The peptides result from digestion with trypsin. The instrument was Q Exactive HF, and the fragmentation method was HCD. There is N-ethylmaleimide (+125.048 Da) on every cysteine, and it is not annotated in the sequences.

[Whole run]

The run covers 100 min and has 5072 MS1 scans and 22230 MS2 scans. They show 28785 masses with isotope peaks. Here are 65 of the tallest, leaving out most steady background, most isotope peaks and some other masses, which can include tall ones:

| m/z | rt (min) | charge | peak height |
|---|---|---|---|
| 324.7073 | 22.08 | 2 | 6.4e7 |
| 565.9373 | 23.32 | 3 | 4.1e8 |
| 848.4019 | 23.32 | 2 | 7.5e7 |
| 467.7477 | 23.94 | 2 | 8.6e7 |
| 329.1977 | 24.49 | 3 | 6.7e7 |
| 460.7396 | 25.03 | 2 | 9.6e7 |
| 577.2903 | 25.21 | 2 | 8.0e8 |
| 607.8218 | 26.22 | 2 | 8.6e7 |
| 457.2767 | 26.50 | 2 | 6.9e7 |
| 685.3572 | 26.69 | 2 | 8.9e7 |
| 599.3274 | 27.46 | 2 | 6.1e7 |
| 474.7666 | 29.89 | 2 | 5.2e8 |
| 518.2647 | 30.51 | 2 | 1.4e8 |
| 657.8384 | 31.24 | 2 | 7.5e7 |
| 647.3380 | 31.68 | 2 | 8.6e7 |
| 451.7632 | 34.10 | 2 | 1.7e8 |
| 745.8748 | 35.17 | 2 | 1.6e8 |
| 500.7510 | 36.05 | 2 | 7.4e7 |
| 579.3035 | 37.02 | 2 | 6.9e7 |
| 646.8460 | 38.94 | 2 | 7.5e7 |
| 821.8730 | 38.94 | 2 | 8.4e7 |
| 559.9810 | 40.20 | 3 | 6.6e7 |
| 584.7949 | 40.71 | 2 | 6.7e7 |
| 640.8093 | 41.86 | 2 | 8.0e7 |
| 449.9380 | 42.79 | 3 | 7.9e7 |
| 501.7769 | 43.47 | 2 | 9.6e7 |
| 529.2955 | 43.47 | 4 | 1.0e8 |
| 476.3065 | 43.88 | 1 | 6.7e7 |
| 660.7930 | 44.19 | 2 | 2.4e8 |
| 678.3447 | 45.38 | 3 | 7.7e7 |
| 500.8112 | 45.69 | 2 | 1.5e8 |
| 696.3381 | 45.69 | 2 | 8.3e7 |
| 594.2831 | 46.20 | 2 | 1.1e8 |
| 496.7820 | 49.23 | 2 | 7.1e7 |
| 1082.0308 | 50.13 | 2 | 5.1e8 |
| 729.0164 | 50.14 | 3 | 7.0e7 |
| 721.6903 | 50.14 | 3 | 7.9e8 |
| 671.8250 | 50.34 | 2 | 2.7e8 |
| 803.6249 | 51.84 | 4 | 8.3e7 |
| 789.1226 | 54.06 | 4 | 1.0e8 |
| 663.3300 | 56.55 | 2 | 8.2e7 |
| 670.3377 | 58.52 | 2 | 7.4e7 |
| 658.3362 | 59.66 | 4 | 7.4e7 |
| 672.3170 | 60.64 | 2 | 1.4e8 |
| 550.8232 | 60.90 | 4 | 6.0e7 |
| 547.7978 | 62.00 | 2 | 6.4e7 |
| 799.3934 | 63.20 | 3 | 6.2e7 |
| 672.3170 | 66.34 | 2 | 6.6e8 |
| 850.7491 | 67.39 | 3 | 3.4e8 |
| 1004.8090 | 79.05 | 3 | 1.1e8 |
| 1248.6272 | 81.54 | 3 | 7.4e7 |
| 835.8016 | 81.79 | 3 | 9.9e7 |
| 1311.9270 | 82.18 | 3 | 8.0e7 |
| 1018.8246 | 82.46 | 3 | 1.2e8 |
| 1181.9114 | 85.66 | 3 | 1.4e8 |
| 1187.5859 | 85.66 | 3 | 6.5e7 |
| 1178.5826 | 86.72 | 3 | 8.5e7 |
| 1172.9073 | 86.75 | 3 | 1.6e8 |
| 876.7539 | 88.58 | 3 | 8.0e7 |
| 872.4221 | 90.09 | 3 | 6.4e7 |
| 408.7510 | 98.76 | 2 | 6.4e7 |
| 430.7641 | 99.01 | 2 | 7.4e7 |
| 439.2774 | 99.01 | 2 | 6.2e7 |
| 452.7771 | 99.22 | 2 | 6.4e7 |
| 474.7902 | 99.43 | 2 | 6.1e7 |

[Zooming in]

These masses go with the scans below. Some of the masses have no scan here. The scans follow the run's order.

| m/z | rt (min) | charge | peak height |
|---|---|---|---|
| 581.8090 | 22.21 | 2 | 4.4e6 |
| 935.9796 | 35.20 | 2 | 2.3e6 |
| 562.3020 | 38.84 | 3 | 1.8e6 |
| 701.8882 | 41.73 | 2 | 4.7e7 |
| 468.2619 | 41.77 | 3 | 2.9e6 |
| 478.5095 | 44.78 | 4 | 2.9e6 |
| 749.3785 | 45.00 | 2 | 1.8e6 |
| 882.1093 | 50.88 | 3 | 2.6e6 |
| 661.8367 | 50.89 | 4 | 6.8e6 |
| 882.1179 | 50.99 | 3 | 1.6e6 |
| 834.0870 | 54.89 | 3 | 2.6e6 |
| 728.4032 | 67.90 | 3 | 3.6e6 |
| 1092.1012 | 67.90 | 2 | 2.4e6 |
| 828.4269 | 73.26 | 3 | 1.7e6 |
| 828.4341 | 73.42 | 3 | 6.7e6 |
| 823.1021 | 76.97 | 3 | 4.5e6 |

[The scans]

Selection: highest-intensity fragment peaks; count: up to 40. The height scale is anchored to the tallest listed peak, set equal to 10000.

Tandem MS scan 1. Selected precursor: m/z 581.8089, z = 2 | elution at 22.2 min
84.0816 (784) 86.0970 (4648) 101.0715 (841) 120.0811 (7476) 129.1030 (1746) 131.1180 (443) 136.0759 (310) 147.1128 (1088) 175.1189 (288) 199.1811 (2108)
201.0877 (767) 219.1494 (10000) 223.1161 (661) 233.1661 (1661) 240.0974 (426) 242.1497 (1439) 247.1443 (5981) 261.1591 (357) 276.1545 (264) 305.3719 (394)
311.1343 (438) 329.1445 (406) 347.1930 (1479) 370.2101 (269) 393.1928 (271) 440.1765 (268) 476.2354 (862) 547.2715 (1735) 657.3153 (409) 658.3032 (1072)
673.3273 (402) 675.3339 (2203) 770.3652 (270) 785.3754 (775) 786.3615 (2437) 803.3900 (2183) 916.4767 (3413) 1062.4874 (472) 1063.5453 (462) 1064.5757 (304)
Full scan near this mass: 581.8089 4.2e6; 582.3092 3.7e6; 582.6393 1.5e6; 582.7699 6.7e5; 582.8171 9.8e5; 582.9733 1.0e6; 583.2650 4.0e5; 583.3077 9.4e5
Fragment matches: 147.11 y1 | 276.15 y2 | 347.19 y3 | 476.24 y4 | 547.27 y5 | 675.33 y6 | 803.39 y7 | 916.48 y8 | 1063.55 y9 | 247.14 b2 | 129.10 y1-H2O | 657.32 y6-H2O | 658.30 y6-NH3 | 785.38 y7-H2O | 786.36 y7-NH3 | 393.19 y7-H2O 2+ | 219.15 a2 | 201.09 internal AE | 233.17 internal FL-CO | 242.15 internal LQ | 261.16 internal FL | 311.13 internal QAE-H2O | 329.14 internal QAE | 370.21 internal LQQ | 84.08 immonium K-NH3 | 86.10 immonium L/I | 101.07 immonium Q | 120.08 immonium F
Putative peptide: VFLQQAEAEK (prob. 0.99)

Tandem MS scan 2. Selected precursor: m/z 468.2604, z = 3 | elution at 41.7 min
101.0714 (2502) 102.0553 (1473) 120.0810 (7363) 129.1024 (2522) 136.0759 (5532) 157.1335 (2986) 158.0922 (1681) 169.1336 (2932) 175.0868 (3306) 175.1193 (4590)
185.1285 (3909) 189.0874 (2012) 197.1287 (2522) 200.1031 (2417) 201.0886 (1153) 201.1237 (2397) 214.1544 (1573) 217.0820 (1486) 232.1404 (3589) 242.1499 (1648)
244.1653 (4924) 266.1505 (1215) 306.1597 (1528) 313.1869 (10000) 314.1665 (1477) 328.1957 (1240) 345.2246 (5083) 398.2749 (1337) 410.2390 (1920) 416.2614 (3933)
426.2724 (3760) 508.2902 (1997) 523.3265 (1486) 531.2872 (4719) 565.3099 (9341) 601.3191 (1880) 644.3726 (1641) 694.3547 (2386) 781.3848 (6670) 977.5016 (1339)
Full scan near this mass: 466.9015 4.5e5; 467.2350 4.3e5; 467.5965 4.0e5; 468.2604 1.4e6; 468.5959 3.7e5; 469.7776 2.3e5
Fragment matches: 175.12 y1 | 232.14 y2 | 345.22 y3 | 508.29 y4 | 565.31 y5 | 694.35 y6 | 781.38 y7 | 977.50 y9 | 185.13 b2 | 313.19 b3 | 426.27 b4 | 523.33 b5 | 158.09 y1-NH3 | 328.20 y3-NH3 | 601.32 y11-NH3 2+ | 157.13 a2 | 398.27 a4 | 169.13 internal PV-CO | 189.09 internal SE-CO | 197.13 internal PV | 200.10 internal AQ | 214.15 internal QI-CO | 217.08 internal SE | 242.15 internal QI | 410.24 internal AQIP | 101.07 immonium Q | 102.06 immonium E | 136.08 immonium Y
Putative peptide: IAQIPVSEGYLGR (prob. 0.99)

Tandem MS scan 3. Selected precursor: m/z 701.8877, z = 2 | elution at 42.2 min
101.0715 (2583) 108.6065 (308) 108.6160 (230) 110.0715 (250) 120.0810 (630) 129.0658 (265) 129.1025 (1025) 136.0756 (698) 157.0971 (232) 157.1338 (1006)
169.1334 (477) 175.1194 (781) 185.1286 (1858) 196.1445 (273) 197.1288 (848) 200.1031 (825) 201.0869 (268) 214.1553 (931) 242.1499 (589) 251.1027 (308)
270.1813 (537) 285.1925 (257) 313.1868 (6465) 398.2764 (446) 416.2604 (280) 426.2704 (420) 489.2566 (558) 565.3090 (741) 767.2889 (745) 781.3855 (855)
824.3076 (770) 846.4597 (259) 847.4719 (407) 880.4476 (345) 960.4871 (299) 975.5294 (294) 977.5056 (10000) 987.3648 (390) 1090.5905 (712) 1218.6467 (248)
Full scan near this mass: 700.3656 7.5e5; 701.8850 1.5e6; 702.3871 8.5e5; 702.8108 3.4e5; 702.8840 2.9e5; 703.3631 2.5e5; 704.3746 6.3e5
Same neutral mass as scan 2, in a different charge state. Shared peaks include that scan's b2, b3, b4, y1, y5, y7 and y9.
Fragment matches: 175.12 y1 | 565.31 y5 | 781.39 y7 | 880.45 y8 | 977.51 y9 | 489.26 y9 2+ | 1090.59 y10 | 1218.65 y11 | 185.13 b2 | 313.19 b3 | 426.27 b4 | 960.49 y9-NH3 | 157.13 a2 | 285.19 a3 | 398.28 a4 | 169.13 internal PV-CO | 197.13 internal PV | 200.10 internal AQ | 214.16 internal QI-CO | 242.15 internal QI | 101.07 immonium Q | 136.08 immonium Y
Putative peptide: IAQIPVSEGYLGR (prob. 0.99)

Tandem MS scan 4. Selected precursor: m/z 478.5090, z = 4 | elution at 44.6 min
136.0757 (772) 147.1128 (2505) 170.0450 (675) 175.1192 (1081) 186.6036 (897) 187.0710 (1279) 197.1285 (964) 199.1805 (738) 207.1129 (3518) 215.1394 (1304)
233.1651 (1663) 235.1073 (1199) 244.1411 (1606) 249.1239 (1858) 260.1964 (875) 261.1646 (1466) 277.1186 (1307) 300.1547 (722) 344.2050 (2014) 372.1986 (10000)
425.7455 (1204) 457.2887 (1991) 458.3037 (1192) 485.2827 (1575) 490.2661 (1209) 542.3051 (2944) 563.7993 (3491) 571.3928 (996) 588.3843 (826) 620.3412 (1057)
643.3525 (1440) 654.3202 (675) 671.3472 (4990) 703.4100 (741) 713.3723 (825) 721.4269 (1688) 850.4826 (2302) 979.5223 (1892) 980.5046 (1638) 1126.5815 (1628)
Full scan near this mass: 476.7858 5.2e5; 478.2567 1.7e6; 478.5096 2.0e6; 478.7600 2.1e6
Fragment matches: 147.11 y1 | 260.20 y2 | 588.38 y5 | 703.41 y6 | 850.48 y7 | 425.75 y7 2+ | 979.52 y8 | 490.27 y8 2+ | 1126.58 y9 | 563.80 y9 2+ | 620.34 y10 2+ | 713.37 y12 2+ | 244.14 b2 | 372.20 b3 | 186.60 b3 2+ | 485.28 b4 | 542.31 b5 | 671.35 b6 | 654.32 b6-NH3 | 344.21 a3 | 457.29 a4 | 643.35 a6 | 187.07 internal GE | 197.13 internal TL-H2O | 215.14 internal TL | 249.12 internal FE-CO | 277.12 internal FE | 300.15 internal LGE
Putative peptide: RSQLGEIFEFDRATLK at M+1 (prob. 0.99)

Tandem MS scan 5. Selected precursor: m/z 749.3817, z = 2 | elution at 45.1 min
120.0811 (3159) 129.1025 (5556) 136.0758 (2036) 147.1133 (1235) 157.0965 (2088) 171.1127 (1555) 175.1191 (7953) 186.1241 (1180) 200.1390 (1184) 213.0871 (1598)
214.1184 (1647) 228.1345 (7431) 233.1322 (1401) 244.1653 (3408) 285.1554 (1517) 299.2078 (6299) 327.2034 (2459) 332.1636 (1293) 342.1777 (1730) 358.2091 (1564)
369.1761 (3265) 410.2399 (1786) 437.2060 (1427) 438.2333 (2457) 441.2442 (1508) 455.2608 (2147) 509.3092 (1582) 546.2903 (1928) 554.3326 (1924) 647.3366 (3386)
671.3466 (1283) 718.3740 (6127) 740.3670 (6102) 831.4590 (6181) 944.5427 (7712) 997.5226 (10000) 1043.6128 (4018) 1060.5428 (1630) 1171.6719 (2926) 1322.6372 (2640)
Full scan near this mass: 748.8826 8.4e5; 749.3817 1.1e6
Fragment matches: 175.12 y1 | 671.35 b6 | 1060.54 b9 | 1322.64 b11 | 740.37 parent-NH3 2+ | 120.08 immonium F
Putative peptide: RSQLGEIFEFDR at M+1 (prob. 0.65)

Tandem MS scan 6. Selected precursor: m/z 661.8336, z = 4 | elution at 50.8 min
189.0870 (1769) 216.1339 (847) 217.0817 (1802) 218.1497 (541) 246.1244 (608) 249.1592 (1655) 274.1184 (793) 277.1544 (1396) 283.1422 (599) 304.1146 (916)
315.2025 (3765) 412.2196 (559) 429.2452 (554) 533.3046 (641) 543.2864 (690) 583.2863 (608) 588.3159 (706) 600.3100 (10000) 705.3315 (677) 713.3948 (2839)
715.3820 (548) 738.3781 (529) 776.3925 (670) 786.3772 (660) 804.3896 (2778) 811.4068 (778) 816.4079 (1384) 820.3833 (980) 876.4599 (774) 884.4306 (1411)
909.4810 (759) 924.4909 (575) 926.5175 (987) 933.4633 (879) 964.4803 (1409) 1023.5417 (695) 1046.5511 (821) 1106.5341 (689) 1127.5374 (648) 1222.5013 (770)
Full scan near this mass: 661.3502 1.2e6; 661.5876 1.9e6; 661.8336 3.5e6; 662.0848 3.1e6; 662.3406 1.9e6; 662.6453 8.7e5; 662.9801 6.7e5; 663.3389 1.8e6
Fragment matches: 218.15 y2 | 315.20 y3 | 429.25 y4 | 543.29 y5 | 600.31 y6 | 713.39 y7 | 876.46 y8 | 217.08 b2 | 304.11 b3 | 804.39 b7 | 884.43 b15 2+ | 412.22 y4-NH3 | 583.29 y6-NH3 | 786.38 b7-H2O | 189.09 a2 | 776.39 a7 | 216.13 internal SK | 246.12 internal SW-CO | 249.16 internal YI-CO | 274.12 internal SW | 277.15 internal YI | 283.14 internal NPA
Putative peptide: SESWSKVPEKLAFYDYIGNNPAK at M+1 (prob. 0.99)

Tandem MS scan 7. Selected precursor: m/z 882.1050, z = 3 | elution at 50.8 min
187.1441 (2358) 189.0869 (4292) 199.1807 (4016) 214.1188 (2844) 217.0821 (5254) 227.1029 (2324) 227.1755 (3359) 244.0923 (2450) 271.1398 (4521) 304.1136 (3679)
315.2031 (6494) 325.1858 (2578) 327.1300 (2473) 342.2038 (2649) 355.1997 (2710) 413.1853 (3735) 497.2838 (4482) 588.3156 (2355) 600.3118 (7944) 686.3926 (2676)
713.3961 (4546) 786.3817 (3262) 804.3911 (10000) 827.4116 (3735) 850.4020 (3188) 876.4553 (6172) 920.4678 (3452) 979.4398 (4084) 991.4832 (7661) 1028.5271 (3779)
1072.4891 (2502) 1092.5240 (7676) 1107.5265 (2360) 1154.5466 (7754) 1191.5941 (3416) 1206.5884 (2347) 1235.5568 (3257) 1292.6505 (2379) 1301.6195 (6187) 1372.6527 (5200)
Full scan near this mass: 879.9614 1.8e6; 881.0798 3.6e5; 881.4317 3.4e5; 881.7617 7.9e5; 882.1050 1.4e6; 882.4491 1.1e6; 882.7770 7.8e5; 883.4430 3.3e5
Fragment matches: 315.20 y3 | 600.31 y6 | 713.40 y7 | 876.46 y8 | 991.48 y9 | 1154.55 y10 | 1301.62 y11 | 1372.65 y12 | 920.47 y16 2+ | 217.08 b2 | 304.11 b3 | 804.39 b7 | 786.38 b7-H2O | 189.09 a2 | 227.10 internal PE | 355.20 internal PEK | 686.39 internal PEKLAF
Putative peptide: SESWSKVPEKLAFYDYIGNNPAK at M+1 (prob. 0.99)

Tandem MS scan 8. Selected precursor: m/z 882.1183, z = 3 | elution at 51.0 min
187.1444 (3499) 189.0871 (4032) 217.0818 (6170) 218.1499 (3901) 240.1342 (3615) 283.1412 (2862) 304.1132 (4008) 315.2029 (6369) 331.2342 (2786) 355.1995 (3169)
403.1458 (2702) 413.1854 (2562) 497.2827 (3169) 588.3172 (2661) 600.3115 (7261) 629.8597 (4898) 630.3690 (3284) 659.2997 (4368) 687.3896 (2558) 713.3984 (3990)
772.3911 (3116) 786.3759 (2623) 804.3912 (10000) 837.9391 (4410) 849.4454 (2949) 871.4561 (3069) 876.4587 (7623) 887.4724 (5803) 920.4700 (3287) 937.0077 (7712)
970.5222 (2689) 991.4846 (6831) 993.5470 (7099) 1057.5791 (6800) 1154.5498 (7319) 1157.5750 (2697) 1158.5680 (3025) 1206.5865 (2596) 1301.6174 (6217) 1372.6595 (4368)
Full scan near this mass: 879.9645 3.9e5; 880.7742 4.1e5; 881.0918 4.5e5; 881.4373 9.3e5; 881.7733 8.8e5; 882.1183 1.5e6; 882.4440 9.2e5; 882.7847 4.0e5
Fragment matches: 218.15 y2 | 315.20 y3 | 600.31 y6 | 713.40 y7 | 876.46 y8 | 991.48 y9 | 1154.55 y10 | 1301.62 y11 | 1372.66 y12 | 920.47 y16 2+ | 217.08 b2 | 304.11 b3 | 804.39 b7 | 786.38 b7-H2O | 189.09 a2 | 283.14 internal NPA | 355.20 internal PEK
Putative peptide: SESWSKVPEKLAFYDYIGNNPAK at M+1 (prob. 0.99)

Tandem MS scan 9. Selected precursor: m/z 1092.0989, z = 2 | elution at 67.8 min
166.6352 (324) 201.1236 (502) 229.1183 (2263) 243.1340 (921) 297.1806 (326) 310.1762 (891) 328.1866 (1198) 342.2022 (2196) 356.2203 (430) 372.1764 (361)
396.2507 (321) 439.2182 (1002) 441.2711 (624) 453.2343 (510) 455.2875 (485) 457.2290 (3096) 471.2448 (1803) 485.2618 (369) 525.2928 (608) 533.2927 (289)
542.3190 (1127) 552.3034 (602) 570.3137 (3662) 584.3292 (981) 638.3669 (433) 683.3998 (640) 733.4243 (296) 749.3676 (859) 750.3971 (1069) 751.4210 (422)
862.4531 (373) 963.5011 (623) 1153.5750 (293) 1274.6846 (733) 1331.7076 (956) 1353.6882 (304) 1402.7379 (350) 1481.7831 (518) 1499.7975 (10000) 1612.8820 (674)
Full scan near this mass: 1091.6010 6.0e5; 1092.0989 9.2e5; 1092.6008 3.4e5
Fragment matches: 533.29 y5 | 749.37 y7 | 862.45 y8 | 963.50 y9 | 1274.68 y12 | 1331.71 y13 | 1402.74 y14 | 1499.80 y15 | 750.40 y15 2+ | 1612.88 y16 | 229.12 b2 | 328.19 b3 | 457.23 b4 | 570.31 b5 | 683.40 b6 | 1481.78 y15-H2O | 310.18 b3-H2O | 439.22 b4-H2O | 552.30 b5-H2O | 201.12 a2 | 542.32 a5 | 243.13 internal EL | 342.20 internal VEL | 356.22 internal ELI | 441.27 internal VVEL | 455.29 internal VELI
Putative peptide: EVVELIPAGPTLTISEGETVK at M+1 (prob. 0.99)

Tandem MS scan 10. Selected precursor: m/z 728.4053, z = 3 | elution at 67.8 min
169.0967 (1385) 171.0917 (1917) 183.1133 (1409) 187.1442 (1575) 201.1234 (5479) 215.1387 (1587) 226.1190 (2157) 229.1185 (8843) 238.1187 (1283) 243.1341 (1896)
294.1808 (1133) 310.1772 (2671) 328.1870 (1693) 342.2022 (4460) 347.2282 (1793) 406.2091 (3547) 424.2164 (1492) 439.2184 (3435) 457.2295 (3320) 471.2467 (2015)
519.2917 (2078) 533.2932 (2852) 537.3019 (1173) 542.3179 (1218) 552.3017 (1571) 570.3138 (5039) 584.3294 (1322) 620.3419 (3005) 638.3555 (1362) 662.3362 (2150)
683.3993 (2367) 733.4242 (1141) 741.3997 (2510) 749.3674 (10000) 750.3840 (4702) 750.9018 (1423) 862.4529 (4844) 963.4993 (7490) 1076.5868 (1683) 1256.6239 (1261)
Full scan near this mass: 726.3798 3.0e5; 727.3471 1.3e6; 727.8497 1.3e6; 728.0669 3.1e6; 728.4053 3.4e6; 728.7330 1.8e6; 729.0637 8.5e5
Fragment matches: 347.23 y3 | 533.29 y5 | 662.34 y6 | 749.37 y7 | 862.45 y8 | 963.50 y9 | 1076.59 y10 | 229.12 b2 | 328.19 b3 | 457.23 b4 | 570.31 b5 | 683.40 b6 | 741.40 y15-H2O 2+ | 310.18 b3-H2O | 439.22 b4-H2O | 552.30 b5-H2O | 201.12 a2 | 542.32 a5 | 169.10 internal PA | 187.14 internal TL-CO | 215.14 internal TL | 226.12 internal PAG | 243.13 internal EL | 342.20 internal VEL | 424.22 internal PAGPT | 537.30 internal PAGPTL
Putative peptide: EVVELIPAGPTLTISEGETVK at M+1 (prob. 0.99)

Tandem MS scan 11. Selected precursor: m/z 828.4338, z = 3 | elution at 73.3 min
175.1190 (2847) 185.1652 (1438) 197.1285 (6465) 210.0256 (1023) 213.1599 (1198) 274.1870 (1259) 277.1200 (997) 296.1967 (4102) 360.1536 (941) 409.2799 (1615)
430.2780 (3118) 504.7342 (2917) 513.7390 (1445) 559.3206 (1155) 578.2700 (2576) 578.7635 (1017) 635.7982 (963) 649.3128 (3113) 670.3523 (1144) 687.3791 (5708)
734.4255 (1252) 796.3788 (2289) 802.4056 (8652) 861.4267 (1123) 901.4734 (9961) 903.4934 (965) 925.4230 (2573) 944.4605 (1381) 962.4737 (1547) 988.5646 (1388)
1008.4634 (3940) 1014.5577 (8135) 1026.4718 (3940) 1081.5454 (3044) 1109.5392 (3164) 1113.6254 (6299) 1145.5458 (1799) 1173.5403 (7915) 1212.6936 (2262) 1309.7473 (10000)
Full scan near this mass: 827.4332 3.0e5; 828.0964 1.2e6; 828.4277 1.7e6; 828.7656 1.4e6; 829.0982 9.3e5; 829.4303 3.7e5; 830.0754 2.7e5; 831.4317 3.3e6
Fragment matches: 175.12 y1 | 274.19 y2 | 430.28 y4 | 559.32 y5 | 687.38 y6 | 802.41 y7 | 901.47 y8 | 1014.56 y9 | 1113.63 y10 | 1212.69 y11 | 1309.75 y12 | 649.31 b5 | 796.38 b6 | 925.42 b7 | 1026.47 b8 | 513.74 b8 2+ | 1173.54 b9 | 635.80 b10 2+ | 670.35 y6-NH3 | 861.43 b7-CH4SO | 962.47 b8-CH4SO | 1008.46 b8-H2O | 504.73 b8-H2O 2+ | 1109.54 b9-CH4SO | 578.27 b9-H2O 2+ | 578.76 b9-NH3 2+ | 1145.55 a9 | 185.17 internal VL-CO | 197.13 internal PV | 213.16 internal VL | 277.12 internal FE | 296.20 internal PVV | 409.28 internal PVVL
Putative peptide: RM(+15.99)PTFFETFPVVLVDQEGVVR at M+1 (prob. 0.98)

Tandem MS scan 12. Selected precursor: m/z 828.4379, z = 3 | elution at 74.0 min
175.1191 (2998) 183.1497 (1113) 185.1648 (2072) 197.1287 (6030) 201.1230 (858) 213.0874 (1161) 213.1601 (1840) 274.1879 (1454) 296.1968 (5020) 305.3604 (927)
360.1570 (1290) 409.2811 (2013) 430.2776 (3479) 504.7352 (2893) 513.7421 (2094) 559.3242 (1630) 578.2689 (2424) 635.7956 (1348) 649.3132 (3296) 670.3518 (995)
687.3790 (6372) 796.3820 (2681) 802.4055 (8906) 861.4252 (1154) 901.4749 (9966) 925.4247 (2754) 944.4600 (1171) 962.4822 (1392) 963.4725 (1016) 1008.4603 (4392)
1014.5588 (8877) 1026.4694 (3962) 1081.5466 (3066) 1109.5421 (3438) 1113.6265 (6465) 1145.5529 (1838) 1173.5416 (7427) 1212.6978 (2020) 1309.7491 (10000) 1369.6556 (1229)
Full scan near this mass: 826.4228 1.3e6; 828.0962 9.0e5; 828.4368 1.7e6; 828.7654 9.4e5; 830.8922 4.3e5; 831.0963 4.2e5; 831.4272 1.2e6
Fragment matches: 175.12 y1 | 274.19 y2 | 430.28 y4 | 559.32 y5 | 687.38 y6 | 802.41 y7 | 901.47 y8 | 1014.56 y9 | 1113.63 y10 | 1212.70 y11 | 1309.75 y12 | 649.31 b5 | 796.38 b6 | 925.42 b7 | 1026.47 b8 | 513.74 b8 2+ | 1173.54 b9 | 635.80 b10 2+ | 1369.66 b11 | 962.48 b16 2+ | 670.35 y6-NH3 | 861.43 b7-CH4SO | 1008.46 b8-H2O | 504.74 b8-H2O 2+ | 1109.54 b9-CH4SO | 578.27 b9-H2O 2+ | 1145.55 a9 | 185.16 internal VL-CO | 197.13 internal PV | 213.16 internal VL | 296.20 internal PVV | 409.28 internal PVVL
Putative peptide: RM(+15.99)PTFFETFPVVLVDQEGVVR at M+1 (prob. 0.98)

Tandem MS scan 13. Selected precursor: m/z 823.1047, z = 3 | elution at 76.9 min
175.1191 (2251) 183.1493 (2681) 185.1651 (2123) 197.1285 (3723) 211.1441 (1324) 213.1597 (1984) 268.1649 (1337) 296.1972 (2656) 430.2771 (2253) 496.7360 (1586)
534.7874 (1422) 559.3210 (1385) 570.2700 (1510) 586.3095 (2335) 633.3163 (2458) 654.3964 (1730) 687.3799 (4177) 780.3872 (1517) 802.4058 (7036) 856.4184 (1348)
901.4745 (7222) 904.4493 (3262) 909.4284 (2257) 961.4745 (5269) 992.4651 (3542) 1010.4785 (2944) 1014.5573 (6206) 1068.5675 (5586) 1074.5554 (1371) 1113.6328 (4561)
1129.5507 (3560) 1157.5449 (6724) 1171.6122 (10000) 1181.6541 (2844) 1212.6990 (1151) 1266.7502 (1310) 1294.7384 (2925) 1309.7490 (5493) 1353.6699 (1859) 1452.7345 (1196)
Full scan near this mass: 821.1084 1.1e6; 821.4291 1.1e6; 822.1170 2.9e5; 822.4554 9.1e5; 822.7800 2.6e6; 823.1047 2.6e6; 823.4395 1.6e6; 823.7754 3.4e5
Fragment matches: 175.12 y1 | 430.28 y4 | 559.32 y5 | 687.38 y6 | 802.41 y7 | 901.47 y8 | 1014.56 y9 | 1113.63 y10 | 1212.70 y11 | 1309.75 y12 | 633.32 b5 | 780.39 b6 | 909.43 b7 | 1010.48 b8 | 1157.54 b9 | 1353.67 b11 | 1452.73 b12 | 992.47 b8-H2O | 496.74 b8-H2O 2+ | 570.27 b9-H2O 2+ | 1129.55 a9 | 185.17 internal VL-CO | 197.13 internal PV | 213.16 internal VL | 296.20 internal PVV
Putative peptide: RMPTFFETFPVVLVDQEGVVR at M+1 (prob. 0.99)

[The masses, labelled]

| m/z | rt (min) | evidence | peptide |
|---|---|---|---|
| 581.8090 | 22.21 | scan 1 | VFLQQAEAEK |
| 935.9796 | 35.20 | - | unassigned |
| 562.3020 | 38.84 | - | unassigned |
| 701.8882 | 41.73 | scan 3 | IAQIPVSEGYLGR |
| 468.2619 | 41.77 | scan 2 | IAQIPVSEGYLGR |
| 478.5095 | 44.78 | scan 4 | RSQLGEIFEFDRATLK at M+1 |
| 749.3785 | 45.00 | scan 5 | RSQLGEIFEFDR at M+1 (uncertain) |
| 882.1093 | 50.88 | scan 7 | SESWSKVPEKLAFYDYIGNNPAK at M+1 |
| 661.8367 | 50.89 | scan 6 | SESWSKVPEKLAFYDYIGNNPAK at M+1 |
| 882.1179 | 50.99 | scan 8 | SESWSKVPEKLAFYDYIGNNPAK at M+1 |
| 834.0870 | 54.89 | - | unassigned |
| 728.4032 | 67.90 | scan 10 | EVVELIPAGPTLTISEGETVK at M+1 |
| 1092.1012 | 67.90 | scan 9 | EVVELIPAGPTLTISEGETVK at M+1 |
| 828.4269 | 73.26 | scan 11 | RM(+15.99)PTFFETFPVVLVDQEGVVR at M+1 |
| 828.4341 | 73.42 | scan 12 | RM(+15.99)PTFFETFPVVLVDQEGVVR at M+1 |
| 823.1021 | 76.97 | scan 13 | RMPTFFETFPVVLVDQEGVVR at M+1 |